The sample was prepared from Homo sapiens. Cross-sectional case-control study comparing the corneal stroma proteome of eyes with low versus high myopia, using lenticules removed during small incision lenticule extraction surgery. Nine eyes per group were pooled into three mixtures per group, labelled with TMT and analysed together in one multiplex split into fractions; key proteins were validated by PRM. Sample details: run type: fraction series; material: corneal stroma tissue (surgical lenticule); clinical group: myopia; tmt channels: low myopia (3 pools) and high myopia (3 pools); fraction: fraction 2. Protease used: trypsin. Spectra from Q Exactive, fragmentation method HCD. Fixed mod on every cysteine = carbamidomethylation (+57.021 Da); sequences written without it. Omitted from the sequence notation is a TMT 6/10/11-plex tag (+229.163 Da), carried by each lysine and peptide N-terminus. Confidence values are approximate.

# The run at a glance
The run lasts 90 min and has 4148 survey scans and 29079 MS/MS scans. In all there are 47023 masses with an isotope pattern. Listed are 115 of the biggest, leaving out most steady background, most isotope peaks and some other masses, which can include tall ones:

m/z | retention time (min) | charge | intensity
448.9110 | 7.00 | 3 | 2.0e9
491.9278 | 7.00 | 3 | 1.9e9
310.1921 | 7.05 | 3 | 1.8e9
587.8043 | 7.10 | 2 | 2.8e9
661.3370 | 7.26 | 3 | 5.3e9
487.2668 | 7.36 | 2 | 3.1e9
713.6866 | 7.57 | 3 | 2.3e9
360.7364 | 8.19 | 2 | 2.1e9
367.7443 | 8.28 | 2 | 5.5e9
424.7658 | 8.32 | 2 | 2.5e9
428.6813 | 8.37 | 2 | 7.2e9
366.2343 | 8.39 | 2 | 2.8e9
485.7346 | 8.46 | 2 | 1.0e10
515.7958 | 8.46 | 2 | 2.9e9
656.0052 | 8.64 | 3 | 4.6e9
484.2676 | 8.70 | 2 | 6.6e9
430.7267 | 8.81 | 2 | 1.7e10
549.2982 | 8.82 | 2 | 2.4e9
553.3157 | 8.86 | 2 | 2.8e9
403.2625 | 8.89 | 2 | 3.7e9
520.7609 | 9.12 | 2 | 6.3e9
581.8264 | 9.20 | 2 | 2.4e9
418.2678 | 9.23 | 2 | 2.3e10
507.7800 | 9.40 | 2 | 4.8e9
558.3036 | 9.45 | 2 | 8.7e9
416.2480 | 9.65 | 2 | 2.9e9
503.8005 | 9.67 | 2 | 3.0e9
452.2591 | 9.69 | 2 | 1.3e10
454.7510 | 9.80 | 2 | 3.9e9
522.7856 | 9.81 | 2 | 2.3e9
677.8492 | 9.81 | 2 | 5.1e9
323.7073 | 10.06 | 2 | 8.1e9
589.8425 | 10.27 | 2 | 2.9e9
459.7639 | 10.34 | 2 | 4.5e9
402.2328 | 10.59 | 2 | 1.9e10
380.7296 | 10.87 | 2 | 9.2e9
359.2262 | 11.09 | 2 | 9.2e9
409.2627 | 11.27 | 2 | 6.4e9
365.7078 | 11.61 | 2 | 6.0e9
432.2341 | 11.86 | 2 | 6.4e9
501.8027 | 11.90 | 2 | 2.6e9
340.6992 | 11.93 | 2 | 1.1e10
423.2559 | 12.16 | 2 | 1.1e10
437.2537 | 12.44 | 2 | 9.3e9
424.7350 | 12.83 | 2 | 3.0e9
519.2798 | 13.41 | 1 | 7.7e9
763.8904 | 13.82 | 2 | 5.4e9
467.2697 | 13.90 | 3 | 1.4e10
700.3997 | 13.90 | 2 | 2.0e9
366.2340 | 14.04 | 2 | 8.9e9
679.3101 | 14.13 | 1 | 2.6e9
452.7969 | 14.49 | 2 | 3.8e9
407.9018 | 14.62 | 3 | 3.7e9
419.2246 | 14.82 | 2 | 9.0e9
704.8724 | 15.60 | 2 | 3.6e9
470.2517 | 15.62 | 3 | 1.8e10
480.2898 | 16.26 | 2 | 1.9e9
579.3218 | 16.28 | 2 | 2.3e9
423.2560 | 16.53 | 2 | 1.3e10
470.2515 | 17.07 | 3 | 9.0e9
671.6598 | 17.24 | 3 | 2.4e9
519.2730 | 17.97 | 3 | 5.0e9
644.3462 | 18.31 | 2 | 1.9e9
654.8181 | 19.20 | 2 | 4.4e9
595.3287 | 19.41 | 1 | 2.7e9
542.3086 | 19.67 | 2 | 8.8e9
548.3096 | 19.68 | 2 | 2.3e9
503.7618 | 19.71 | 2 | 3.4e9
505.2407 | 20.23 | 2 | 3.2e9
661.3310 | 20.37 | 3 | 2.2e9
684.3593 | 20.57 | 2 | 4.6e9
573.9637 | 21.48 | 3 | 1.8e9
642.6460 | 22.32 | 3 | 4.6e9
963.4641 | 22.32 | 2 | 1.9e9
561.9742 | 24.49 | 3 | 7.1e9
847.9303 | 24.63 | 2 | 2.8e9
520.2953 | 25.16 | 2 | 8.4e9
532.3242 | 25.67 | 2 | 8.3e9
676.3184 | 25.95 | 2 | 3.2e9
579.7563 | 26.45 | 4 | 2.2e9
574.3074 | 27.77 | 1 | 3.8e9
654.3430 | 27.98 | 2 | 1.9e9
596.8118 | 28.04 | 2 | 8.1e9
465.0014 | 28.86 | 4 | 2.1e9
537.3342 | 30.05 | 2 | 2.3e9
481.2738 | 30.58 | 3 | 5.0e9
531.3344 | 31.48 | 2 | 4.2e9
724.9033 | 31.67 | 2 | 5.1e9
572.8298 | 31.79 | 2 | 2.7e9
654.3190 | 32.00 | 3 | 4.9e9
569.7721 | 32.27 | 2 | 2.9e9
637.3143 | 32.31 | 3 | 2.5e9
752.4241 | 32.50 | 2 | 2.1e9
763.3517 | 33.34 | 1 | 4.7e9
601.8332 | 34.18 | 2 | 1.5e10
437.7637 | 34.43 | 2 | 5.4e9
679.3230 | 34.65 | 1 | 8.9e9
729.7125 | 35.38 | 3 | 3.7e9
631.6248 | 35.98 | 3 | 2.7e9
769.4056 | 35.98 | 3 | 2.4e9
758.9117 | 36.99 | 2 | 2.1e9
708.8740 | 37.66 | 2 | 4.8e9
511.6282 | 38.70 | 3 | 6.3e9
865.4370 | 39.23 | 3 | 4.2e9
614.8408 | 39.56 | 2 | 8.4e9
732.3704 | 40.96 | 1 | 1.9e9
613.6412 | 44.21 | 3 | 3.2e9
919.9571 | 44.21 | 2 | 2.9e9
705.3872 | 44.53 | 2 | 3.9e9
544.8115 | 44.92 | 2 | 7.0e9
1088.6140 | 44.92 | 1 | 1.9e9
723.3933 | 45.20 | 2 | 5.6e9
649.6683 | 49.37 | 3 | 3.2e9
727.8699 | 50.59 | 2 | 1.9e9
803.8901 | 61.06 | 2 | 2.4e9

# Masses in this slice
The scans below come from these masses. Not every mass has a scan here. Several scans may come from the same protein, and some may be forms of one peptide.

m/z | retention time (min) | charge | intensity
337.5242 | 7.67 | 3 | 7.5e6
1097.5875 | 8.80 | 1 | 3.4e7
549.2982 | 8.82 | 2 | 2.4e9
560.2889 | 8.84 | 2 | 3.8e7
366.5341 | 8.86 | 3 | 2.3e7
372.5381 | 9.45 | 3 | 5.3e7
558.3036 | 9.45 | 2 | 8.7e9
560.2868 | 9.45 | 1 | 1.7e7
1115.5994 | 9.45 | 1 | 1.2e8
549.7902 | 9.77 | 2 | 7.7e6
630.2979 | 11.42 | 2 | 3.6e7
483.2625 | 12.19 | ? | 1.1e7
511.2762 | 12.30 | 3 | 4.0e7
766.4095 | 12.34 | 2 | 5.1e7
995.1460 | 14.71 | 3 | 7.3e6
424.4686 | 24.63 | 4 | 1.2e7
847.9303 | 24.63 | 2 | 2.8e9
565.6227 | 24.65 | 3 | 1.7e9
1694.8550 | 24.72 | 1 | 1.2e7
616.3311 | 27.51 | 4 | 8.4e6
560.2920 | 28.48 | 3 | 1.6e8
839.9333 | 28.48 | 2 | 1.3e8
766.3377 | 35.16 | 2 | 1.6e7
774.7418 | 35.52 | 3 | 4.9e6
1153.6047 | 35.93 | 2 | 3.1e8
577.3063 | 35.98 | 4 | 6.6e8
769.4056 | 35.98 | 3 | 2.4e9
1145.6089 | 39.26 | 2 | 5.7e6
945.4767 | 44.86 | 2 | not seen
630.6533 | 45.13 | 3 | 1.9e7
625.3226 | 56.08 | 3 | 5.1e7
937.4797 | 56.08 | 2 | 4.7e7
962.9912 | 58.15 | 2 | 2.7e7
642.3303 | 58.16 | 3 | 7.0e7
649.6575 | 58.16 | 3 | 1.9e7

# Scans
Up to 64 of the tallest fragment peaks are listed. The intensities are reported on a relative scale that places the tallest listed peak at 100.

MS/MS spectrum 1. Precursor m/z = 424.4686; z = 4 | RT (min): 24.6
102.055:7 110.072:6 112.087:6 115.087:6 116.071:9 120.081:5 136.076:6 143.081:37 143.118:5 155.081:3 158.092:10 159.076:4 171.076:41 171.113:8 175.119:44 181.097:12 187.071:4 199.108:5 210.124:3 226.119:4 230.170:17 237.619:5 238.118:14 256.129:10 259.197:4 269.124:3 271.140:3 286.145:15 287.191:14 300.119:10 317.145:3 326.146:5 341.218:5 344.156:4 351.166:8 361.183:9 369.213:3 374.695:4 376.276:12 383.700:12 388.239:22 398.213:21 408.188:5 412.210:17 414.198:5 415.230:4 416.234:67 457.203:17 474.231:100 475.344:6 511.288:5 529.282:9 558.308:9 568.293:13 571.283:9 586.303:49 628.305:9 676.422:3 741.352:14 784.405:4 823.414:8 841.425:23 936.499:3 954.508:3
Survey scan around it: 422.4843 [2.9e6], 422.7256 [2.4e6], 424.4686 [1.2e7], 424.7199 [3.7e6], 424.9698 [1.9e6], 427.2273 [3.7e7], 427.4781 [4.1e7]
Matched peaks: 175.119 (y1 +R) | 361.183 (y3 +GE) | 181.097 (y3²⁺) | 474.231 (y4 +P(+15.99)) | 237.619 (y4²⁺) | 571.283 (y5 +P) | 286.145 (y5²⁺) | 628.305 (y6 +G) | 741.352 (y7 +P(+15.99)) | 287.191 (b1 +G) | 416.234 (b2 +E) | 529.282 (b3 +P(+15.99)) | 586.303 (b4 +G) | 784.405 (b6 +PT) | 841.425 (b7 +G) | 954.508 (b8 +L) | 158.092 (y1-NH3) | 344.156 (y3-NH3) | 457.203 (y4-NH3) | 568.293 (b4-H2O) | 823.414 (b7-H2O) | 936.499 (b8-H2O) | 259.197 (a1) | 388.239 (a2) | 558.308 (a4) | 143.081 (internal P(+15.99)G-CO) | 143.118 (internal GL-CO) | 155.081 (internal GP) | 159.076 (internal TG) | 171.076 (internal P(+15.99)G) | 171.113 (internal GL) | 187.071 (internal GE) | 199.108 (internal PT) | 238.118 (internal GPT-H2O) | 256.129 (internal GPT) | 300.119 (internal EP(+15.99)G) | 369.213 (internal PTGL) | 102.055 (immonium E) | 112.087 (immonium R-NH3) | 230.170 (whole tag)
Putative peptide: GEP(+15.99)GPTGLP(+15.99)GPP(+15.99)GER
Conf.: very likely

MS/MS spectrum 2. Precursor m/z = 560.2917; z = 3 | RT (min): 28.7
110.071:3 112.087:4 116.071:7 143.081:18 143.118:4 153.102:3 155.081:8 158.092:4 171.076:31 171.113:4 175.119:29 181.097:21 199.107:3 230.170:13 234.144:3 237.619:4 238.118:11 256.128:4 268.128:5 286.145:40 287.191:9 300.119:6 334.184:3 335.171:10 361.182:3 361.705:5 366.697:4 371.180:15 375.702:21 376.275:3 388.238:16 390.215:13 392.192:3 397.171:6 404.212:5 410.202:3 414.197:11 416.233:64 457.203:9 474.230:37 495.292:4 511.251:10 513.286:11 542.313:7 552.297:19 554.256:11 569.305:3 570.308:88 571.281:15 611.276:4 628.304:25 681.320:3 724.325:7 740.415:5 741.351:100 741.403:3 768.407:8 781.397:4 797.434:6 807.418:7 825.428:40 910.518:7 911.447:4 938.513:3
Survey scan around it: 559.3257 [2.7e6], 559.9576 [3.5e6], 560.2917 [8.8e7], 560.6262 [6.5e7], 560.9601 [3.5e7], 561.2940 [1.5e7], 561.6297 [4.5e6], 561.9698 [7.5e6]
Against scan 1, the neutral mass is about 15.99 Da lighter. Shared peaks include that scan's y3, y3²⁺, y4, y4²⁺, y5, y5²⁺, y6 and y7. Shifted by that mass: scan 1's b3 to 513.286, b4 to 570.308, b6 to 768.407, b7 to 825.428, b8 to 938.513.
Matched peaks: 175.119 (y1 +R) | 361.182 (y3 +GE) | 181.097 (y3²⁺) | 474.230 (y4 +P(+15.99)) | 237.619 (y4²⁺) | 571.281 (y5 +P) | 286.145 (y5²⁺) | 628.304 (y6 +G) | 741.351 (y7 +P(+15.99)) | 371.180 (y7²⁺) | 287.191 (b1 +G) | 416.233 (b2 +E) | 513.286 (b3 +P) | 570.308 (b4 +G) | 768.407 (b6 +PT) | 825.428 (b7 +G) | 938.513 (b8 +L) | 158.092 (y1-NH3) | 457.203 (y4-NH3) | 554.256 (y5-NH3) | 611.276 (y6-NH3) | 724.325 (y7-NH3) | 552.297 (b4-H2O) | 807.418 (b7-H2O) | 388.238 (a2) | 542.313 (a4) | 740.415 (a6) | 797.434 (a7) | 910.518 (a8) | 143.081 (internal P(+15.99)G-CO) | 143.118 (internal GL-CO) | 155.081 (internal PG) | 171.076 (internal P(+15.99)G) | 171.113 (internal GL) | 199.107 (internal PT) | 238.118 (internal GPT-H2O) | 256.128 (internal GPT) | 268.128 (internal P(+15.99)GP) | 300.119 (internal P(+15.99)GE) | 397.171 (internal PP(+15.99)GE) | 410.202 (internal PGPTG) | 112.087 (immonium R-NH3) | 230.170 (whole tag)
Putative peptide: GEPGPTGLP(+15.99)GPP(+15.99)GER
Conf.: very likely

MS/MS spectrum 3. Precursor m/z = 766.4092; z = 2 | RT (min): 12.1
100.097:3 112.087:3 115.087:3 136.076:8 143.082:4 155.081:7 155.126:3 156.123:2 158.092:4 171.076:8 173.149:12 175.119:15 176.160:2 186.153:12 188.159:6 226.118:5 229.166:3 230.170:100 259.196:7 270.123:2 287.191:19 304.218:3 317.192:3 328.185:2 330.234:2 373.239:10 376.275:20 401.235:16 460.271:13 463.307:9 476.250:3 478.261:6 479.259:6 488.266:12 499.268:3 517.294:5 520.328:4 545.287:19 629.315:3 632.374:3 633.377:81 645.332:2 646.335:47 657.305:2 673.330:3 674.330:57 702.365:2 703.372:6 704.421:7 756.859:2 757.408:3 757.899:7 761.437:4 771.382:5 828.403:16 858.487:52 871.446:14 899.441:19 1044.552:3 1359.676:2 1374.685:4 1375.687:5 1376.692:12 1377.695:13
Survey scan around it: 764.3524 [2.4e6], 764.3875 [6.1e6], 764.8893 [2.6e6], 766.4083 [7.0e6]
Matched peaks: 376.275 (y1 +K) | 463.307 (y2 +S) | 520.328 (y3 +G) | 633.377 (y4 +P(+15.99)) | 761.437 (y6 +GA) | 858.487 (y7 +P) | 1044.552 (y9 +GE) | 287.191 (b1 +G) | 401.235 (b2 +N) | 488.266 (b3 +S) | 545.287 (b4 +G) | 674.330 (b5 +E) | 771.382 (b6 +P) | 828.403 (b7 +G) | 899.441 (b8 +A) | 657.305 (b5-NH3) | 259.196 (a1) | 373.239 (a2) | 460.271 (a3) | 517.294 (a4) | 646.335 (a5) | 871.446 (a8) | 757.408 (parent-H2O²⁺) | 757.899 (parent-NH3²⁺) | 143.082 (internal P(+15.99)G-CO) | 155.081 (internal PG) | 171.076 (internal P(+15.99)G) | 226.118 (internal PGA) | 230.170 (whole tag)
Putative peptide: GNSGEPGAP(+15.99)GSK
Conf.: very likely

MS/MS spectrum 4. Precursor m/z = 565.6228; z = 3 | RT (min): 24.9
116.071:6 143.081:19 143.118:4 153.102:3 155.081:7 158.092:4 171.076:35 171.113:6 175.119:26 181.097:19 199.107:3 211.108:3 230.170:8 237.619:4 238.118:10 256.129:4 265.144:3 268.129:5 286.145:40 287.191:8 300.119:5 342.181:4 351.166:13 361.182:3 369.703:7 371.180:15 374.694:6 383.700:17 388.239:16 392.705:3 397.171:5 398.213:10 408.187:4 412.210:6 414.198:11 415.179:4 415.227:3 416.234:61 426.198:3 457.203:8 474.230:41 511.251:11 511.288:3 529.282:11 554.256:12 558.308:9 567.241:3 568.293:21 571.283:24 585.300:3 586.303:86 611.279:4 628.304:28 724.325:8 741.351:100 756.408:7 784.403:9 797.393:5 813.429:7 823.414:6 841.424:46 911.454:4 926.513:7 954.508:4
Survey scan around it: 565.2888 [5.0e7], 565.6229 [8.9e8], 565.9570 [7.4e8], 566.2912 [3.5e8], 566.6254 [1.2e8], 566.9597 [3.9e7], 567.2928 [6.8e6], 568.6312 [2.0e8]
Same neutral mass as scan 1, in a different charge state and at about the same time. Shared peaks include scan 1's y3, y3²⁺, y4, y4²⁺, y5, y5²⁺, y6 and y7.
Matched peaks: 175.119 (y1 +R) | 361.182 (y3 +GE) | 181.097 (y3²⁺) | 474.230 (y4 +P(+15.99)) | 237.619 (y4²⁺) | 571.283 (y5 +P) | 286.145 (y5²⁺) | 628.304 (y6 +G) | 741.351 (y7 +P(+15.99)) | 371.180 (y7²⁺) | 911.454 (y9 +GL) | 287.191 (b1 +G) | 416.234 (b2 +E) | 529.282 (b3 +P(+15.99)) | 586.303 (b4 +G) | 784.403 (b6 +PT) | 841.424 (b7 +G) | 954.508 (b8 +L) | 158.092 (y1-NH3) | 457.203 (y4-NH3) | 554.256 (y5-NH3) | 611.279 (y6-NH3) | 724.325 (y7-NH3) | 568.293 (b4-H2O) | 823.414 (b7-H2O) | 388.239 (a2) | 558.308 (a4) | 756.408 (a6) | 813.429 (a7) | 926.513 (a8) | 143.081 (internal P(+15.99)G-CO) | 143.118 (internal GL-CO) | 155.081 (internal GP) | 171.076 (internal P(+15.99)G) | 171.113 (internal GL) | 199.107 (internal PT) | 211.108 (internal PP(+15.99)) | 238.118 (internal GPT-H2O) | 256.129 (internal GPT) | 268.129 (internal P(+15.99)GP) | 300.119 (internal EP(+15.99)G) | 397.171 (internal EP(+15.99)GP) | 426.198 (internal P(+15.99)GPTG) | 567.241 (internal P(+15.99)GPP(+15.99)GE) | 230.170 (whole tag)
Putative peptide: GEP(+15.99)GPTGLP(+15.99)GPP(+15.99)GER
Conf.: very likely

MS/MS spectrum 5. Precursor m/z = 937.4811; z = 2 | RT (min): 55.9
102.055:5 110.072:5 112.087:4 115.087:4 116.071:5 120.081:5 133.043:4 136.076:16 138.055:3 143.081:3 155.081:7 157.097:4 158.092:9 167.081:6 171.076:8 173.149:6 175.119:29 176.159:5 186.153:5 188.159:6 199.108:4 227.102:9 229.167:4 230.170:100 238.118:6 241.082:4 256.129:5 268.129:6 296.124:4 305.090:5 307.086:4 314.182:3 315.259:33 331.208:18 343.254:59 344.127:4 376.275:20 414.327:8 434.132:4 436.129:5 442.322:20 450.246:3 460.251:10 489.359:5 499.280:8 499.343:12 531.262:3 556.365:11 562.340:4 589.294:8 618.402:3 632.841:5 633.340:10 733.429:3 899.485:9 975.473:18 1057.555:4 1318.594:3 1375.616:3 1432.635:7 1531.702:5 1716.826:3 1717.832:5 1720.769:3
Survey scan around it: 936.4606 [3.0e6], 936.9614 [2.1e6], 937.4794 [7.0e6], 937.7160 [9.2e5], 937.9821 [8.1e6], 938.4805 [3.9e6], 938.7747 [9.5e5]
Matched peaks: 175.119 (y1 +R) | 331.208 (y3 +GV) | 460.251 (y4 +E) | 589.294 (y5 +E) | 975.473 (y9) | 1318.594 (y12 +PMD) | 1375.616 (y13 +G) | 1432.635 (y14 +G) | 1531.702 (y15 +V) | 343.254 (b1 +L) | 442.322 (b2 +V) | 499.343 (b3 +G) | 556.365 (b4 +G) | 899.485 (b7 +PMD) | 1057.555 (b9 +AS) | 158.092 (y1-NH3) | 314.182 (y3-NH3) | 315.259 (a1) | 414.327 (a2) | 155.081 (internal GP) | 157.097 (internal VG) | 344.127 (internal PMD) | 102.055 (immonium E) | 112.087 (immonium R-NH3) | 230.170 (whole tag)
Putative peptide: LVGGPMDASVEEEGVR
Conf.: near certain

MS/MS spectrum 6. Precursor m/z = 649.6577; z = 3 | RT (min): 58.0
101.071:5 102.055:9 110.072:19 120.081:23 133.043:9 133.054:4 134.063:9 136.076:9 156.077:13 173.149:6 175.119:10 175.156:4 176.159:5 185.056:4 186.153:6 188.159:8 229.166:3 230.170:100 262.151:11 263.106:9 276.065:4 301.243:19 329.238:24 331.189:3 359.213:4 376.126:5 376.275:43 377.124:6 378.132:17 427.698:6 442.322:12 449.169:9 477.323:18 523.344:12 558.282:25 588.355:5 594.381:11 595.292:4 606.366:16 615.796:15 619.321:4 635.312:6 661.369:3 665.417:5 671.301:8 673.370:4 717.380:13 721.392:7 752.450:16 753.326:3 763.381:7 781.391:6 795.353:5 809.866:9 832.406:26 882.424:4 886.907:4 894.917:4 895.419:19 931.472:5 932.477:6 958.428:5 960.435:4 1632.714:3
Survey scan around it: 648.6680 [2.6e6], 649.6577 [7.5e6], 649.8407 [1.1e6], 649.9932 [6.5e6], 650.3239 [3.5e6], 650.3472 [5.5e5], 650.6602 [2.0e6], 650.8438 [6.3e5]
Matched peaks: nothing assigned
Putative peptide: unidentified

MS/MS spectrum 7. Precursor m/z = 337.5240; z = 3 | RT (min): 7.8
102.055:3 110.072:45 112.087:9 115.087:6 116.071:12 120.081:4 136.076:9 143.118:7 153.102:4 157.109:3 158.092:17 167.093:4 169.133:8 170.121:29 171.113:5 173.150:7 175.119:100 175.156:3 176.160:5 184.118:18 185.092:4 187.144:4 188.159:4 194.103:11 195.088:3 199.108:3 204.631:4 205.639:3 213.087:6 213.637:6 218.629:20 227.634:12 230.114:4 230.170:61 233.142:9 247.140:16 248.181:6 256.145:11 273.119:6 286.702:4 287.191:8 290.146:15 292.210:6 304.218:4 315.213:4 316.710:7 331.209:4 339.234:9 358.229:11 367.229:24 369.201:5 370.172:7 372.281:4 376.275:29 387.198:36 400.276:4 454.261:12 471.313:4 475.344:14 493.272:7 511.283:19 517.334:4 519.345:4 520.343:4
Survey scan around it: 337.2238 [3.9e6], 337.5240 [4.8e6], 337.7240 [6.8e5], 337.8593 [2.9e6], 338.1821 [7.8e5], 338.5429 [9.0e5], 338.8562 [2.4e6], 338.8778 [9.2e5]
Matched peaks: 175.119 (y1 +R) | 290.146 (y2 +D) | 387.198 (y3 +P) | 194.103 (y3²⁺) | 367.229 (b1 +H) | 184.118 (b1²⁺) | 454.261 (b2 +S) | 227.634 (b2²⁺) | 157.109 (y1-H2O) | 158.092 (y1-NH3) | 273.119 (y2-NH3) | 370.172 (y3-NH3) | 218.629 (b2-H2O²⁺) | 339.234 (a1) | 143.118 (internal VA-CO) | 171.113 (internal VA) | 185.092 (internal PD-CO) | 213.087 (internal PD) | 110.072 (immonium H) | 112.087 (immonium R-NH3) | 230.170 (whole tag)
Putative peptide: HSVAPDR
Conf.: toss-up

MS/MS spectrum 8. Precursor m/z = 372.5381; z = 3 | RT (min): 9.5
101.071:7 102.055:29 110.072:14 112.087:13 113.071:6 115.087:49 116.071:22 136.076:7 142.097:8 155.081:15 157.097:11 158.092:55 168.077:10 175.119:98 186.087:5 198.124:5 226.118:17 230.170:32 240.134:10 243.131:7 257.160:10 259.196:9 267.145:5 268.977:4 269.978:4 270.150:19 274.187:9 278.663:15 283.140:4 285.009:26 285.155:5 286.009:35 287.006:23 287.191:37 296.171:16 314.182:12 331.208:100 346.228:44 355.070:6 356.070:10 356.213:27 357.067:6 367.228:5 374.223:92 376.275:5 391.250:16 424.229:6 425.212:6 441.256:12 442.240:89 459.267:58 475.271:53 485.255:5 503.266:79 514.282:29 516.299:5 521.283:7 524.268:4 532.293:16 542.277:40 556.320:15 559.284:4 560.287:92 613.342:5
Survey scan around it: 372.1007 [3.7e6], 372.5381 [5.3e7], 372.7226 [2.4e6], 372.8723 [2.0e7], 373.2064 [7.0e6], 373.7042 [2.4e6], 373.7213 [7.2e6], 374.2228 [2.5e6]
Matched peaks: 175.119 (y1 +R) | 274.187 (y2 +V) | 331.208 (y3 +G) | 459.267 (y4 +Q) | 556.320 (y5 +P) | 278.663 (y5²⁺) | 613.342 (y6 +G) | 287.191 (b1 +G) | 374.223 (b2 +S) | 503.266 (b3 +E) | 560.287 (b4 +G) | 158.092 (y1-NH3) | 257.160 (y2-NH3) | 314.182 (y3-NH3) | 441.256 (y4-H2O) | 442.240 (y4-NH3) | 270.150 (y5-NH3²⁺) | 356.213 (b2-H2O) | 485.255 (b3-H2O) | 542.277 (b4-H2O) | 259.196 (a1) | 346.228 (a2) | 475.271 (a3) | 532.293 (a4) | 155.081 (internal GP) | 157.097 (internal GV) | 186.087 (internal QG) | 198.124 (internal PQ-CO) | 226.118 (internal PQ) | 283.140 (internal GPQ) | 285.155 (internal QGV) | 101.071 (immonium Q) | 102.055 (immonium E) | 112.087 (immonium R-NH3) | 230.170 (whole tag)
Putative peptide: GSEGPQGVR
Conf.: near certain

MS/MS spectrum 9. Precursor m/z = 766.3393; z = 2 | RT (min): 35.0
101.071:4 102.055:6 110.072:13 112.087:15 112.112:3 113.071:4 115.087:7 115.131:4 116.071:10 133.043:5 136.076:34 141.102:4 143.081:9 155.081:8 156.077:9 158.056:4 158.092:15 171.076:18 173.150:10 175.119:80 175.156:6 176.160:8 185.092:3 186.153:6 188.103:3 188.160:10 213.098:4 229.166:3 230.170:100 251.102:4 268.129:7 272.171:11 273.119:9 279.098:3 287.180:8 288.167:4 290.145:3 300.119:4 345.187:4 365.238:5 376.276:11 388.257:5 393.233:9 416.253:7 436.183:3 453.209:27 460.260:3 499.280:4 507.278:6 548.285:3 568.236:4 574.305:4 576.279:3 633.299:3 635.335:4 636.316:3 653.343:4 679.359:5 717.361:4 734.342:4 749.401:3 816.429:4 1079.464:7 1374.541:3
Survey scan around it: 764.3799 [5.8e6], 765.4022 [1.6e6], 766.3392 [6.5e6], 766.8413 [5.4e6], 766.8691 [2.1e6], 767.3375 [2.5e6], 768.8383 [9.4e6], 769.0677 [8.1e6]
Matched peaks: 175.119 (y1 +R) | 290.145 (y2 +D) | 453.209 (y3 +Y) | 568.236 (y4 +D) | 416.253 (b1 +W) | 576.279 (b2 +C) | 633.299 (b3 +G) | 734.342 (b4 +T) | 1079.464 (b7 +TED) | 158.092 (y1-NH3) | 273.119 (y2-NH3) | 436.183 (y3-NH3) | 388.257 (a1) | 548.285 (a2) | 102.055 (immonium E) | 112.087 (immonium R-NH3) | 133.043 (immonium C(cam)) | 136.076 (immonium Y) | 230.170 (whole tag)
Putative peptide: WCGTTEDYDR
Conf.: near certain

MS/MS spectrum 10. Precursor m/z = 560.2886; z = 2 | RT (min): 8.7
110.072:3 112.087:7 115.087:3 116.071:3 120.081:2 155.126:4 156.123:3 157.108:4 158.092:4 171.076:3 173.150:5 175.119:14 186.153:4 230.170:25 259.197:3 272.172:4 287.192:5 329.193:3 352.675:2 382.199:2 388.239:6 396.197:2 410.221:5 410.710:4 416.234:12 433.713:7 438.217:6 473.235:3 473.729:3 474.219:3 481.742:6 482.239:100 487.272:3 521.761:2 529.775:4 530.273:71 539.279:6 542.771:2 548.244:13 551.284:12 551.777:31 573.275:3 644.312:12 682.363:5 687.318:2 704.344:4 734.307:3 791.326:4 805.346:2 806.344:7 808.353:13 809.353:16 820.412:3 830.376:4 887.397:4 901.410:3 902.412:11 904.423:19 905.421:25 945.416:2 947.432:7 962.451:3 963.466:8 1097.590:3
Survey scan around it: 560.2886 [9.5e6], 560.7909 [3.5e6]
Matched peaks: nothing assigned
Putative peptide: unknown

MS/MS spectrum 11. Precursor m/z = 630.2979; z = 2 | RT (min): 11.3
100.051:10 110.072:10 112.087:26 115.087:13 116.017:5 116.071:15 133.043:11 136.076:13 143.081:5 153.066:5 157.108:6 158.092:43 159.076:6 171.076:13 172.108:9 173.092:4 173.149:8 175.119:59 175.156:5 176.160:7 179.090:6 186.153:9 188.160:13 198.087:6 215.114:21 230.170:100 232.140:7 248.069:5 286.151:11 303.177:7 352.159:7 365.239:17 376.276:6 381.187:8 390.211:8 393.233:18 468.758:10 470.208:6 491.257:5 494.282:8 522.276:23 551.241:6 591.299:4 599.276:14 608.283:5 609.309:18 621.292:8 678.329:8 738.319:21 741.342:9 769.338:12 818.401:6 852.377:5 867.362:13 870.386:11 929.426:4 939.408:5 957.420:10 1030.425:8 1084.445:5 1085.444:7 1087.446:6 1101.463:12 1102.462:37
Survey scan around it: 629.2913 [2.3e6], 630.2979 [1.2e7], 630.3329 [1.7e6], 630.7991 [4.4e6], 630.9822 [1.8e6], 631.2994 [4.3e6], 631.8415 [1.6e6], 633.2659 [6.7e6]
Matched peaks: 175.119 (y1 +R) | 232.140 (y2 +G) | 303.177 (y3 +A) | 390.211 (y4 +S) | 491.257 (y5 +T) | 738.319 (y7 +SC) | 867.362 (y8 +E) | 393.233 (b1 +Y) | 522.276 (b2 +E) | 609.309 (b3 +S) | 769.338 (b4 +C) | 870.386 (b5 +T) | 957.420 (b6 +S) | 157.108 (y1-H2O) | 158.092 (y1-NH3) | 215.114 (y2-NH3) | 286.151 (y3-NH3) | 591.299 (b3-H2O) | 852.377 (b5-H2O) | 939.408 (b6-H2O) | 365.239 (a1) | 494.282 (a2) | 741.342 (a4) | 929.426 (a6) | 621.292 (parent-H2O²⁺) | 159.076 (internal SA) | 248.069 (internal SC) | 112.087 (immonium R-NH3) | 133.043 (immonium C(cam)) | 136.076 (immonium Y) | 230.170 (whole tag)
Putative peptide: YESCTSAGR
Conf.: near certain

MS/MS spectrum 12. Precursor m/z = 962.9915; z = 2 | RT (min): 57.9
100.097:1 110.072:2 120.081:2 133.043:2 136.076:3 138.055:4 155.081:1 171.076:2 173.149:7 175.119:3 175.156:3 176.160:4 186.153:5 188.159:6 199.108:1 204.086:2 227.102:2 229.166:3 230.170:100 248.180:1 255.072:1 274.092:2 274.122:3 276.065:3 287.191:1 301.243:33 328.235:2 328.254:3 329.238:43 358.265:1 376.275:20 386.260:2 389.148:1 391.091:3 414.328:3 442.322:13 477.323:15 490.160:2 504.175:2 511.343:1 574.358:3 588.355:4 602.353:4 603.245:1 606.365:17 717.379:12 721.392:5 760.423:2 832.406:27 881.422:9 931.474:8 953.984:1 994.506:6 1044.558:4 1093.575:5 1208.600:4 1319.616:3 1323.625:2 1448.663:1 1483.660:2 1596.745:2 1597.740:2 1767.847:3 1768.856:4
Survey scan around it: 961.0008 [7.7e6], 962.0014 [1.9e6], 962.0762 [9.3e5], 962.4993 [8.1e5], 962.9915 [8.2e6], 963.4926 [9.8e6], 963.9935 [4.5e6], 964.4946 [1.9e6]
Matched peaks: 376.275 (y1 +K) | 477.323 (y2 +T) | 606.365 (y3 +E) | 721.392 (y4 +D) | 881.422 (y5 +C) | 994.506 (y6 +I) | 1093.575 (y7 +V) | 1208.600 (y8 +D) | 1323.625 (y9 +D) | 1483.660 (y10 +C) | 1596.745 (y11 +L) | 329.238 (b1 +V) | 442.322 (b2 +L) | 602.353 (b3 +C) | 717.379 (b4 +D) | 832.406 (b5 +D) | 931.474 (b6 +V) | 1044.558 (b7 +I) | 1319.616 (b9 +CD) | 1448.663 (b10 +E) | 358.265 (y1-H2O) | 588.355 (y3-H2O) | 301.243 (a1) | 414.328 (a2) | 574.358 (a3) | 953.984 (parent-H2O²⁺) | 274.122 (internal LC) | 276.065 (internal CD) | 389.148 (internal LCD) | 391.091 (internal CDD) | 490.160 (internal CDDV) | 504.175 (internal LCDD) | 133.043 (immonium C(cam)) | 230.170 (whole tag) | 1597.740 (y11 M+1)
Putative peptide: VLCDDVICDETK
Conf.: near certain

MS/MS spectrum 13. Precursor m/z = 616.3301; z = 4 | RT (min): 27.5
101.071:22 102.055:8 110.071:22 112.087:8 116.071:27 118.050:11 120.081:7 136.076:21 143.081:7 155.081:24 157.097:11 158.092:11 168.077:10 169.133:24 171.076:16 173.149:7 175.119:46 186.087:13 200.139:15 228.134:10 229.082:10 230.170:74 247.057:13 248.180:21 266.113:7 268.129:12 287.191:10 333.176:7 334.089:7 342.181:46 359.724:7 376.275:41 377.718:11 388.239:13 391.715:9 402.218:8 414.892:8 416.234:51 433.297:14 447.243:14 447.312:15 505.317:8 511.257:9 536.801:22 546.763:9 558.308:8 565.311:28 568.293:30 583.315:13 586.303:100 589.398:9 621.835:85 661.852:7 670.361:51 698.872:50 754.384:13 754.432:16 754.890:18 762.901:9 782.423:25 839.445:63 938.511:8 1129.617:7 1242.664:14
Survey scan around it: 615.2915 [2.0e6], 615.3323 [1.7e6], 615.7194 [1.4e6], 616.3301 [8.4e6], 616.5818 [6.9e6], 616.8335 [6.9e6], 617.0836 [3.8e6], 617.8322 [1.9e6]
Matched peaks: 175.119 (y1 +R) | 589.398 (y3 +GK) | 359.724 (y4²⁺ +E) | 536.801 (y8²⁺) | 1129.617 (y9 +G) | 565.311 (y9²⁺) | 1242.664 (y10 +P(+15.99)) | 621.835 (y10²⁺) | 414.892 (y10³⁺) | 670.361 (y11²⁺ +P) | 447.243 (y11³⁺) | 698.872 (y12²⁺ +G) | 762.901 (y13²⁺ +Q) | 287.191 (b1 +G) | 416.234 (b2 +E) | 586.303 (b4 +P(+15.99)G) | 782.423 (b6 +PV) | 839.445 (b7 +G) | 938.511 (b8 +V) | 158.092 (y1-NH3) | 661.852 (y11-NH3²⁺) | 754.384 (y13-NH3²⁺) | 568.293 (b4-H2O) | 388.239 (a2) | 558.308 (a4) | 754.432 (a6) | 143.081 (internal P(+15.99)G-CO) | 155.081 (internal GP) | 157.097 (internal VG) | 171.076 (internal P(+15.99)G) | 186.087 (internal QG) | 200.139 (internal VQ-CO) | 228.134 (internal VQ) | 268.129 (internal P(+15.99)GP) | 101.071 (immonium Q) | 102.055 (immonium E) | 112.087 (immonium R-NH3) | 230.170 (whole tag) | 754.890 (y13-NH3²⁺ M+1)
Putative peptide: GEP(+15.99)GPVGVQGPP(+15.99)GPAGEEGKR
Conf.: likely

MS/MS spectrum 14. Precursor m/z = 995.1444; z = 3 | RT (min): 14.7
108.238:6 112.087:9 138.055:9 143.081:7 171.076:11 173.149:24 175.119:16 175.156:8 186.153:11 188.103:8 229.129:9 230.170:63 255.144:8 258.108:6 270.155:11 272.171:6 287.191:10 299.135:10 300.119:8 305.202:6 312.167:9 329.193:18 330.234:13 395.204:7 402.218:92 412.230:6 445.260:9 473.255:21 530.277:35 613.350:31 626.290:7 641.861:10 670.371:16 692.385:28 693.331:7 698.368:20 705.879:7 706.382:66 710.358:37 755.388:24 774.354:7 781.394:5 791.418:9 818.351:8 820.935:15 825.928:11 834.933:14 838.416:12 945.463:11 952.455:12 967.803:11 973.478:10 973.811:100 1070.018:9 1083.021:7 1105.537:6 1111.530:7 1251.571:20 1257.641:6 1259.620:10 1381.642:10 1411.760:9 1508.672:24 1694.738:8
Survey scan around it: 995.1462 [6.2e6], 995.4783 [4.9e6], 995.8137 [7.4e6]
Matched peaks: 175.119 (y1 +R) | 272.171 (y2 +P) | 329.193 (y3 +G) | 774.354 (y7) | 287.191 (b1 +G) | 402.218 (b2 +D) | 473.255 (b3 +A) | 530.277 (b4 +G) | 698.368 (b6 +PA) | 755.388 (b7 +G) | 613.350 (b9²⁺ +P(+15.99)K) | 641.861 (b10²⁺ +G) | 1411.760 (b11 +E) | 706.382 (b11²⁺) | 791.418 (b13²⁺ +P(+15.99)G) | 834.933 (b14²⁺ +S) | 1070.018 (b19²⁺) | 1105.537 (b20²⁺ +A) | 255.144 (y2-NH3) | 312.167 (y3-NH3) | 412.230 (y4-CH4SO) | 710.358 (y7-CH4SO) | 781.394 (y8-CH4SO) | 838.416 (y9-CH4SO) | 952.455 (y10-CH4SO) | 1251.571 (y13-CH4SO) | 1508.672 (y16-CH4SO) | 1694.738 (y18-CH4SO) | 825.928 (b14-H2O²⁺) | 445.260 (a3) | 670.371 (a6) | 973.811 (parent-CH4SO³⁺) | 143.081 (internal GP(+15.99)-CO) | 171.076 (internal GP(+15.99)) | 258.108 (internal P(+15.99)GS) | 299.135 (internal P(+15.99)GQ) | 300.119 (internal GEP(+15.99)) | 112.087 (immonium R-NH3) | 230.170 (whole tag)
Putative peptide: GDAGPAGP(+15.99)KGEP(+15.99)GSP(+15.99)GENGAP(+15.99)GQM(+15.99)GPR
Conf.: likely

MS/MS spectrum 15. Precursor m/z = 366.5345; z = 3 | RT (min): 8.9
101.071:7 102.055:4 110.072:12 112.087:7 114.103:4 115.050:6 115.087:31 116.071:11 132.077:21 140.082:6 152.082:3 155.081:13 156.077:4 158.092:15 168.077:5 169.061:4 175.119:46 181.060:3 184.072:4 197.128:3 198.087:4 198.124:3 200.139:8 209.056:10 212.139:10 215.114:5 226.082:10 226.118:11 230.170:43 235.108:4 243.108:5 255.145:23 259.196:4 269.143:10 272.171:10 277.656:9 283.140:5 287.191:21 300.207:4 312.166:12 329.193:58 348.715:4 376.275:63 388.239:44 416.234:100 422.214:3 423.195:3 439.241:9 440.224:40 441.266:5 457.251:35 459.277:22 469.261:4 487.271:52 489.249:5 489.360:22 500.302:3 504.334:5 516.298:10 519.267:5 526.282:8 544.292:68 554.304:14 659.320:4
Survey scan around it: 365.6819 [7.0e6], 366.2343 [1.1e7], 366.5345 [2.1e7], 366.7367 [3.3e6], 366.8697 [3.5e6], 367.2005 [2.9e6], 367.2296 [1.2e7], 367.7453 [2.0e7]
Matched peaks: 175.119 (y1 +R) | 272.171 (y2 +P) | 329.193 (y3 +G) | 457.251 (y4 +Q) | 554.304 (y5 +P) | 277.656 (y5²⁺) | 287.191 (b1 +G) | 416.234 (b2 +E) | 487.271 (b3 +A) | 544.292 (b4 +G) | 158.092 (y1-NH3) | 255.145 (y2-NH3) | 312.166 (y3-NH3) | 439.241 (y4-H2O) | 440.224 (y4-NH3) | 269.143 (y5-NH3²⁺) | 469.261 (b3-H2O) | 526.282 (b4-H2O) | 259.196 (a1) | 388.239 (a2) | 459.277 (a3) | 516.298 (a4) | 155.081 (internal GP) | 198.124 (internal PQ-CO) | 226.118 (internal PQ) | 283.140 (internal GPQ) | 101.071 (immonium Q) | 102.055 (immonium E) | 112.087 (immonium R-NH3) | 230.170 (whole tag)
Putative peptide: GEAGPQGPR
Conf.: near certain

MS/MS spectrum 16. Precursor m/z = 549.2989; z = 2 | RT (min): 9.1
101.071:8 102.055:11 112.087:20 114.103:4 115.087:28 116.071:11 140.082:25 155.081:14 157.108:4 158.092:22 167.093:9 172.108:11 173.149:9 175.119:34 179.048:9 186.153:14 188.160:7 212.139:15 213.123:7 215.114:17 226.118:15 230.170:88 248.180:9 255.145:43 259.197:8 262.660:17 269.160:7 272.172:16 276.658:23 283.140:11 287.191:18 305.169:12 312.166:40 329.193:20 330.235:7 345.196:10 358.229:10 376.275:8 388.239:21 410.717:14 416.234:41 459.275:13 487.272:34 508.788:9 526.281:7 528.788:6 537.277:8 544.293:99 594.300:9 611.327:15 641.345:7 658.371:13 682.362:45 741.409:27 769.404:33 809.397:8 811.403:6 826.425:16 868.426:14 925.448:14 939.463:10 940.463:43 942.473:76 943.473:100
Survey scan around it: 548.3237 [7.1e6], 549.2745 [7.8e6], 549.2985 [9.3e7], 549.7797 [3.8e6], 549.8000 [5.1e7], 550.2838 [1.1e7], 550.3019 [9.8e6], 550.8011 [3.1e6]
The same neutral mass as scan 15, at another charge and at about the same time. Recurring here: that scan's b1, b2, b3, b4, y1, y2 and y3.
Matched peaks: 175.119 (y1 +R) | 272.172 (y2 +P) | 329.193 (y3 +G) | 611.327 (y6 +GPQ) | 682.362 (y7 +A) | 811.403 (y8 +E) | 287.191 (b1 +G) | 416.234 (b2 +E) | 487.272 (b3 +A) | 544.293 (b4 +G) | 641.345 (b5 +P) | 769.404 (b6 +Q) | 826.425 (b7 +G) | 157.108 (y1-H2O) | 158.092 (y1-NH3) | 255.145 (y2-NH3) | 312.166 (y3-NH3) | 537.277 (y5-NH3) | 594.300 (y6-NH3) | 526.281 (b4-H2O) | 809.397 (b7-NH3) | 259.197 (a1) | 388.239 (a2) | 459.275 (a3) | 741.409 (a6) | 155.081 (internal GP) | 226.118 (internal PQ) | 283.140 (internal GPQ) | 101.071 (immonium Q) | 102.055 (immonium E) | 112.087 (immonium R-NH3) | 230.170 (whole tag)
Putative peptide: GEAGPQGPR
Conf.: near certain

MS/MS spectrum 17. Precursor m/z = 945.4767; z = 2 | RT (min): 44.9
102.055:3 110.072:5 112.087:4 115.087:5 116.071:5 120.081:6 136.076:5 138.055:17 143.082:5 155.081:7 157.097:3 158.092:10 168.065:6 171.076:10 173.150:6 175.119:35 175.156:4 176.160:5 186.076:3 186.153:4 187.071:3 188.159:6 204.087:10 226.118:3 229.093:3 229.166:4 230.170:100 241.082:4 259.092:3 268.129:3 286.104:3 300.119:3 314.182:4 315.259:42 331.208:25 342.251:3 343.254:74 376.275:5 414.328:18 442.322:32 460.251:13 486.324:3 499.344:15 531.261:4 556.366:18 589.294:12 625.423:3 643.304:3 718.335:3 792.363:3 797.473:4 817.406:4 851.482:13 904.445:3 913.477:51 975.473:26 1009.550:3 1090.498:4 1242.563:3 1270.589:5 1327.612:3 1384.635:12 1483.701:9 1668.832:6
Relative to scan 5, this peptide measures about 15.99 Da heavier. Shared peaks include scan 5's b2, b3, b4, y1, y3, y4, y5 and y9.
Matched peaks: 175.119 (y1 +R) | 331.208 (y3 +GV) | 460.251 (y4 +E) | 589.294 (y5 +E) | 718.335 (y6 +E) | 817.406 (y7 +V) | 904.445 (y8 +S) | 975.473 (y9 +A) | 1090.498 (y10 +D) | 343.254 (b1 +L) | 442.322 (b2 +V) | 499.344 (b3 +G) | 556.366 (b4 +G) | 158.092 (y1-NH3) | 314.182 (y3-NH3) | 1270.589 (y12-CH4SO) | 1327.612 (y13-CH4SO) | 1384.635 (y14-CH4SO) | 1483.701 (y15-CH4SO) | 851.482 (b7-CH4SO) | 1009.550 (b9-CH4SO) | 315.259 (a1) | 414.328 (a2) | 913.477 (parent-CH4SO²⁺) | 155.081 (internal GP) | 157.097 (internal VG) | 187.071 (internal DA) | 241.082 (internal EE-H2O) | 259.092 (internal EE) | 102.055 (immonium E) | 112.087 (immonium R-NH3) | 230.170 (whole tag)
Putative peptide: LVGGPM(+15.99)DASVEEEGVR
Conf.: near certain

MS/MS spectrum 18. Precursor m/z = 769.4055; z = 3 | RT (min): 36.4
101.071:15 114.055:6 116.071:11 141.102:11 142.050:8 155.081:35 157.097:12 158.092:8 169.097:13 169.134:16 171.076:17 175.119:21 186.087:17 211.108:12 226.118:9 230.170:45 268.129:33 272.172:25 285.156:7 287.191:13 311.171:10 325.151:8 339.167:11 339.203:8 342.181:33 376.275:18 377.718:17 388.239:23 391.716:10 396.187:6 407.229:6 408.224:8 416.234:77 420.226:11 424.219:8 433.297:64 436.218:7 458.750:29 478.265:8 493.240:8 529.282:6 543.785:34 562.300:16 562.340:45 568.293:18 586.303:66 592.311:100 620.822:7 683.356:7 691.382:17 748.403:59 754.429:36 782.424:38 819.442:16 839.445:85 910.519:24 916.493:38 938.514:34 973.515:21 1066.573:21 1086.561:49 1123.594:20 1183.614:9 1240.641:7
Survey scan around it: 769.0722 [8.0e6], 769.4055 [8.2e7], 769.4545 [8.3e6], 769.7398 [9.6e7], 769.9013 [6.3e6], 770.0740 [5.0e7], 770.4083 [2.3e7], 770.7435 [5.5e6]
Matched peaks: 376.275 (y1 +K) | 433.297 (y2 +G) | 562.340 (y3 +E) | 691.382 (y4 +E) | 748.403 (y5 +G) | 819.442 (y6 +A) | 916.493 (y7 +P) | 458.750 (y7²⁺) | 973.515 (y8 +G) | 1086.561 (y9 +P(+15.99)) | 543.785 (y9²⁺) | 1183.614 (y10 +P) | 592.311 (y10²⁺) | 1240.641 (y11 +G) | 620.822 (y11²⁺) | 287.191 (b1 +G) | 416.234 (b2 +E) | 529.282 (b3 +P(+15.99)) | 586.303 (b4 +G) | 683.356 (b5 +P) | 782.424 (b6 +V) | 839.445 (b7 +G) | 938.514 (b8 +V) | 1066.573 (b9 +Q) | 1123.594 (b10 +G) | 568.293 (b4-H2O) | 388.239 (a2) | 754.429 (a6) | 910.519 (a8) | 141.102 (internal PA-CO) | 155.081 (internal GP) | 157.097 (internal VG) | 158.092 (internal QG-CO) | 169.097 (internal PA) | 171.076 (internal P(+15.99)G) | 186.087 (internal QG) | 211.108 (internal PP(+15.99)) | 226.118 (internal GPA) | 268.129 (internal P(+15.99)GP) | 285.156 (internal GVQ) | 311.171 (internal GPVG) | 325.151 (internal GPP(+15.99)G) | 339.167 (internal P(+15.99)GPA) | 396.187 (internal QGPP(+15.99)) | 424.219 (internal P(+15.99)GPVG) | 436.218 (internal PP(+15.99)GPA) | 493.240 (internal PP(+15.99)GPAG) | 101.071 (immonium Q) | 230.170 (whole tag)
Putative peptide: GEP(+15.99)GPVGVQGPP(+15.99)GPAGEEGK
Conf.: very likely

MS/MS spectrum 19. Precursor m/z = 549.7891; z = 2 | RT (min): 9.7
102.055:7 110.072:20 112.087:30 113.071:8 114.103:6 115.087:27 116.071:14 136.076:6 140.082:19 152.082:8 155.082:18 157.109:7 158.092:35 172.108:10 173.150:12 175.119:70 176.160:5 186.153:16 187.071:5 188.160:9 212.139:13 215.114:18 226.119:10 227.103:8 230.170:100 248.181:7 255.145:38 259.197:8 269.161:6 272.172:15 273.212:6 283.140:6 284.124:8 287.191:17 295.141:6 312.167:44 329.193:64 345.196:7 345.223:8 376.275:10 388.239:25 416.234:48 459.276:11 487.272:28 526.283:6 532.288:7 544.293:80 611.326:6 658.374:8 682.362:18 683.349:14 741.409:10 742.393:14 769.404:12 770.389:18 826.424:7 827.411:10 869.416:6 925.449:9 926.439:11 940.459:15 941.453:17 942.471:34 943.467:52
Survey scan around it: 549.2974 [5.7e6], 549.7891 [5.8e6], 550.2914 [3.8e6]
Compared with scan 16, the neutral mass is about 0.98 Da heavier. Recurring here: scan 16's b1, b2, b3, b4, y1, y2 and y3. Moved by the same mass: scan 16's b6 to 770.389, b7 to 827.411, y7 to 683.349.
Matched peaks: 175.119 (y1 +R) | 272.172 (y2 +P) | 329.193 (y3 +G) | 683.349 (y7) | 287.191 (b1 +G) | 416.234 (b2 +E) | 487.272 (b3 +A) | 544.293 (b4 +G) | 770.389 (b6 +PQ(+0.98)) | 827.411 (b7 +G) | 157.109 (y1-H2O) | 158.092 (y1-NH3) | 255.145 (y2-NH3) | 312.167 (y3-NH3) | 526.283 (b4-H2O) | 259.197 (a1) | 388.239 (a2) | 459.276 (a3) | 742.393 (a6) | 155.082 (internal GP) | 187.071 (internal Q(+0.98)G) | 226.119 (internal AGP) | 227.103 (internal PQ(+0.98)) | 284.124 (internal GPQ(+0.98)) | 102.055 (immonium E) | 112.087 (immonium R-NH3) | 230.170 (whole tag)
Putative peptide: GEAGPQ(+0.98)GPR
Conf.: very likely

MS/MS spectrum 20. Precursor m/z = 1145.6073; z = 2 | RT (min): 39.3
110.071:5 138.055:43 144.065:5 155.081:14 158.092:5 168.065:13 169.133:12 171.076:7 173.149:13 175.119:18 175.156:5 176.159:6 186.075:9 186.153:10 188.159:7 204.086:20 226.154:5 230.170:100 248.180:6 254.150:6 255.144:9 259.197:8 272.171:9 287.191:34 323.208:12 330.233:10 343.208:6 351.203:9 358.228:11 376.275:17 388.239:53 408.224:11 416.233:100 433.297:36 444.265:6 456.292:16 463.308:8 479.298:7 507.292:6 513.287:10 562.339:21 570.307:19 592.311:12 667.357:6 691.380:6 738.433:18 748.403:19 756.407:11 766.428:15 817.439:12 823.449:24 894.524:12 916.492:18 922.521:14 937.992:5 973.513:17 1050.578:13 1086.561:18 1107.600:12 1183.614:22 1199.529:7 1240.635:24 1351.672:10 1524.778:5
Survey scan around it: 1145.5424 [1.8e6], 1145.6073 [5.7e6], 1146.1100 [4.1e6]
Compared with scan 18, this peptide measures about 15.99 Da lighter. Shared peaks include that scan's y4, y5, y7, y8, y9, y10, y10²⁺ and y11. Moved by the same mass: that scan's b3 to 513.287, b4 to 570.307, b5 to 667.357, b6 to 766.428, b7 to 823.449.
Matched peaks: 376.275 (y1 +K) | 433.297 (y2 +G) | 562.339 (y3 +E) | 691.380 (y4 +E) | 748.403 (y5 +G) | 916.492 (y7 +PA) | 973.513 (y8 +G) | 1086.561 (y9 +P(+15.99)) | 1183.614 (y10 +P) | 592.311 (y10²⁺) | 1240.635 (y11 +G) | 1524.778 (y14 +GVQ) | 937.992 (y18²⁺) | 287.191 (b1 +G) | 416.233 (b2 +E) | 513.287 (b3 +P) | 570.307 (b4 +G) | 667.357 (b5 +P) | 766.428 (b6 +V) | 823.449 (b7 +G) | 922.521 (b8 +V) | 1050.578 (b9 +Q) | 1107.600 (b10 +G) | 1351.672 (y12-NH3) | 259.197 (a1) | 388.239 (a2) | 738.433 (a6) | 894.524 (a8) | 155.081 (internal PG) | 171.076 (internal P(+15.99)G) | 254.150 (internal GPV) | 351.203 (internal PGPV) | 408.224 (internal PGPVG) | 507.292 (internal PGPVGV) | 230.170 (whole tag)
Putative peptide: GEPGPVGVQGPP(+15.99)GPAGEEGK
Conf.: likely

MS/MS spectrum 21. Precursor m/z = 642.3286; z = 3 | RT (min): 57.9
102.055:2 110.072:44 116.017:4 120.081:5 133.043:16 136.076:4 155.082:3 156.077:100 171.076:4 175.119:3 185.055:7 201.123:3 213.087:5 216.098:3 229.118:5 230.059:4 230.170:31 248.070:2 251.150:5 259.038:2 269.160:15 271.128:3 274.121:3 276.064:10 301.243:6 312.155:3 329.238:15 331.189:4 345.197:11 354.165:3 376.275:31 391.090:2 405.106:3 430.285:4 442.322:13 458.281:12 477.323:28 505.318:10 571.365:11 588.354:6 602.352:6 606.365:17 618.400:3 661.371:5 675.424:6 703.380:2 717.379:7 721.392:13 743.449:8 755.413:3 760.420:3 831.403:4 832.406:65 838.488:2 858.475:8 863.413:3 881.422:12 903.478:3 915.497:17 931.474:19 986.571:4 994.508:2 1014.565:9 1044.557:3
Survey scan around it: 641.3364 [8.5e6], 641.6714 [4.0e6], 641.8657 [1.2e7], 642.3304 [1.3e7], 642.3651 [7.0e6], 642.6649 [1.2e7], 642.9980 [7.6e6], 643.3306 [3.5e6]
The same neutral mass as scan 12, at another charge and at about the same time. The peaks in common include that scan's b6, b7, y1, y2, y3, y4, y5 and y6.
Matched peaks: 376.275 (y1 +K) | 477.323 (y2 +T) | 606.365 (y3 +E) | 721.392 (y4 +D) | 881.422 (y5 +C) | 994.508 (y6 +I) | 329.238 (b1 +V) | 442.322 (b2 +L) | 602.352 (b3 +C) | 717.379 (b4 +D) | 832.406 (b5 +D) | 931.474 (b6 +V) | 1044.557 (b7 +I) | 588.354 (y3-H2O) | 703.380 (y4-H2O) | 863.413 (y5-H2O) | 301.243 (a1) | 903.478 (a6) | 391.090 (internal CDD) | 405.106 (internal CDE) | 102.055 (immonium E) | 133.043 (immonium C(cam)) | 230.170 (whole tag)
Putative peptide: VLCDDVICDETK
Conf.: near certain

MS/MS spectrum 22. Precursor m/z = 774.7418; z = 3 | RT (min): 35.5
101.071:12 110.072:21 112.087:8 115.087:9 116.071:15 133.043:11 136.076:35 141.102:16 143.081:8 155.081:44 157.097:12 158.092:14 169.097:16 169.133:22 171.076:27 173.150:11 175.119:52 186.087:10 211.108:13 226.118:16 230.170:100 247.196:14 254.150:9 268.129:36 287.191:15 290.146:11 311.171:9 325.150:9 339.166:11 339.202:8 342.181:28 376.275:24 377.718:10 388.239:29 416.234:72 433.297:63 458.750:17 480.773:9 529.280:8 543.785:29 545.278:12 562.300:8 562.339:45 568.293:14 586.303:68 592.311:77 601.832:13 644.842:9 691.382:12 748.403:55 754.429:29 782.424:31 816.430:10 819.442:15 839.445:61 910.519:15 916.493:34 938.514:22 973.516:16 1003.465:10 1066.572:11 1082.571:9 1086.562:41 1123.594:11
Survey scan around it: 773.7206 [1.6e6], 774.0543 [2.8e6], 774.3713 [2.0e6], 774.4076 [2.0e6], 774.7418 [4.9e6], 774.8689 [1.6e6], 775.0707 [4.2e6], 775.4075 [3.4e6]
Matched peaks: 376.275 (y1 +K) | 433.297 (y2 +G) | 562.339 (y3 +E) | 691.382 (y4 +E) | 748.403 (y5 +G) | 819.442 (y6 +A) | 916.493 (y7 +P) | 458.750 (y7²⁺) | 973.516 (y8 +G) | 1086.562 (y9 +P(+15.99)) | 543.785 (y9²⁺) | 287.191 (b1 +G) | 416.234 (b2 +E) | 529.280 (b3 +P(+15.99)) | 586.303 (b4 +G) | 782.424 (b6 +PV) | 839.445 (b7 +G) | 938.514 (b8 +V) | 1066.572 (b9 +Q) | 1123.594 (b10 +G) | 568.293 (b4-H2O) | 388.239 (a2) | 754.429 (a6) | 910.519 (a8) | 141.102 (internal PA-CO) | 143.081 (internal P(+15.99)G-CO) | 155.081 (internal GP) | 157.097 (internal VG) | 158.092 (internal QG-CO) | 169.097 (internal PA) | 171.076 (internal P(+15.99)G) | 186.087 (internal QG) | 226.118 (internal GPA) | 254.150 (internal GPV) | 268.129 (internal P(+15.99)GP) | 311.171 (internal GPVG) | 339.166 (internal P(+15.99)GPA) | 101.071 (immonium Q) | 230.170 (whole tag)
Putative peptide: GEP(+15.99)GPVGVQGP(+15.99)P(+15.99)GPAGEEGK
Conf.: toss-up

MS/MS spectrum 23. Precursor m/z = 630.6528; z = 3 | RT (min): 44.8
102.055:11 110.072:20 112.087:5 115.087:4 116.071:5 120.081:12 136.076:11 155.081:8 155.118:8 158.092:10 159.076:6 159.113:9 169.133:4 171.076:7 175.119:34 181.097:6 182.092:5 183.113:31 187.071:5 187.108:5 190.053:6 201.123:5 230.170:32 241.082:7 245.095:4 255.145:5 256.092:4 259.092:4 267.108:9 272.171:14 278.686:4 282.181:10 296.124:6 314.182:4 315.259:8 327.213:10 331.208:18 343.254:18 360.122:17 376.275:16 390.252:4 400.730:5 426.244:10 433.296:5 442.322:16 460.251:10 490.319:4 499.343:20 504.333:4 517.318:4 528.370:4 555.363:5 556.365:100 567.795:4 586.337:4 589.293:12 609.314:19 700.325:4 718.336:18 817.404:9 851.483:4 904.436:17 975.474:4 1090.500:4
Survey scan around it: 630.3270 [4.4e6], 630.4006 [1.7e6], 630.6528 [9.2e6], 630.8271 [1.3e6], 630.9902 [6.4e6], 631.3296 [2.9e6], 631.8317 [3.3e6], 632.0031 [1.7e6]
Same neutral mass as scan 17, in a different charge state and at about the same time. The peaks in common include scan 17's y3, y4, y5, y6, y7, y8, y9 and y10.
Matched peaks: 175.119 (y1 +R) | 331.208 (y3 +GV) | 460.251 (y4 +E) | 589.293 (y5 +E) | 718.336 (y6 +E) | 817.404 (y7 +V) | 904.436 (y8 +S) | 975.474 (y9 +A) | 1090.500 (y10 +D) | 343.254 (b1 +L) | 442.322 (b2 +V) | 499.343 (b3 +G) | 556.365 (b4 +G) | 158.092 (y1-NH3) | 314.182 (y3-NH3) | 700.325 (y6-H2O) | 851.483 (b7-CH4SO) | 315.259 (a1) | 528.370 (a4) | 155.081 (internal GP) | 159.076 (internal AS) | 159.113 (internal SV-CO) | 187.071 (internal DA) | 187.108 (internal SV) | 241.082 (internal EE-H2O) | 245.095 (internal PM(+15.99)) | 259.092 (internal EE) | 360.122 (internal PM(+15.99)D) | 102.055 (immonium E) | 112.087 (immonium R-NH3) | 230.170 (whole tag)
Putative peptide: LVGGPM(+15.99)DASVEEEGVR
Conf.: near certain

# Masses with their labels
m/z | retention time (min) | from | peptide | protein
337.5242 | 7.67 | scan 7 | HSVAPDR (only a guess) | -
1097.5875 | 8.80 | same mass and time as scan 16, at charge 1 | GEAGPQGPR | COL1A1
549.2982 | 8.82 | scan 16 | GEAGPQGPR | COL1A1
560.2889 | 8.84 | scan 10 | not assigned | -
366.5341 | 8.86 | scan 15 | GEAGPQGPR | COL1A1
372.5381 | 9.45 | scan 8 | GSEGPQGVR | COL1A1
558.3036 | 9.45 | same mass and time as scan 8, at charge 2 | GSEGPQGVR | COL1A1
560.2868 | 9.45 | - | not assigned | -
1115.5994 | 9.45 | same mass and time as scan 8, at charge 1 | GSEGPQGVR | COL1A1
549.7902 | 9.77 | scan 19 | GEAGPQ(+0.98)GPR | COL1A1
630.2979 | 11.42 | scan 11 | YESCTSAGR | MMP2
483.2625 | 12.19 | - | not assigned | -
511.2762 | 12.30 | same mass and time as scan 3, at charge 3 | GNSGEPGAP(+15.99)GSK | COL1A1
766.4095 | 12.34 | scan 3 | GNSGEPGAP(+15.99)GSK | COL1A1
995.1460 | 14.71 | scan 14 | GDAGPAGP(+15.99)KGEP(+15.99)GSP(+15.99)GENGAP(+15.99)GQM(+15.99)GPR (uncertain) | COL1A1, if the peptide is right
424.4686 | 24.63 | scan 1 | GEP(+15.99)GPTGLP(+15.99)GPP(+15.99)GER | COL1A1
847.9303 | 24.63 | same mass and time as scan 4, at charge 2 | GEP(+15.99)GPTGLP(+15.99)GPP(+15.99)GER | COL1A1
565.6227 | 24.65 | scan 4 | GEP(+15.99)GPTGLP(+15.99)GPP(+15.99)GER | COL1A1
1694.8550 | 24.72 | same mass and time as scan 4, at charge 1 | GEP(+15.99)GPTGLP(+15.99)GPP(+15.99)GER | COL1A1
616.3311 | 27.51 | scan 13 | GEP(+15.99)GPVGVQGPP(+15.99)GPAGEEGKR (uncertain) | COL1A1, if the peptide is right
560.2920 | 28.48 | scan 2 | GEPGPTGLP(+15.99)GPP(+15.99)GER | COL1A1
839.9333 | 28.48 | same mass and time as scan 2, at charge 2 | GEPGPTGLP(+15.99)GPP(+15.99)GER | COL1A1
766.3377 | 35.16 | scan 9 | WCGTTEDYDR | MMP2
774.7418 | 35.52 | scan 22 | GEP(+15.99)GPVGVQGP(+15.99)P(+15.99)GPAGEEGK (only a guess) | COL1A1, if the peptide is right
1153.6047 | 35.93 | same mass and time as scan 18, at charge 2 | GEP(+15.99)GPVGVQGPP(+15.99)GPAGEEGK | COL1A1
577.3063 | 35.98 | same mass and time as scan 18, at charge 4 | GEP(+15.99)GPVGVQGPP(+15.99)GPAGEEGK | COL1A1
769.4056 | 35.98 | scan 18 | GEP(+15.99)GPVGVQGPP(+15.99)GPAGEEGK | COL1A1
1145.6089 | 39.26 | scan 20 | GEPGPVGVQGPP(+15.99)GPAGEEGK (uncertain) | COL1A1, if the peptide is right
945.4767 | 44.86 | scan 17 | LVGGPM(+15.99)DASVEEEGVR | CST3
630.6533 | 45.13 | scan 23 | LVGGPM(+15.99)DASVEEEGVR | CST3
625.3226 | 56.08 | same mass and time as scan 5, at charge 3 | LVGGPMDASVEEEGVR | CST3
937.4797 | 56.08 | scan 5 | LVGGPMDASVEEEGVR | CST3
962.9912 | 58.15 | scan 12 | VLCDDVICDETK | COL1A1
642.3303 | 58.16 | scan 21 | VLCDDVICDETK | COL1A1
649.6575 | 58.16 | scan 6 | not assigned | -

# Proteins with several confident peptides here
- Scans 1, 2, 3, 4, 8, 12, 15, 16, 18, 19 and 21: 6 peptides of Collagen alpha-1(I) chain (COL1A1, P02452). These scans cover residues 68-79, 353-370, 431-442, 449-468 and 473-487 of its 1464 residues. Scans 13, 14, 20 and 22 may belong here too.
- Scans 9 and 11: 2 peptides of 72 kDa type IV collagenase (MMP2, P08253). These scans cover residues 316-325 and 360-368 of its 660 residues.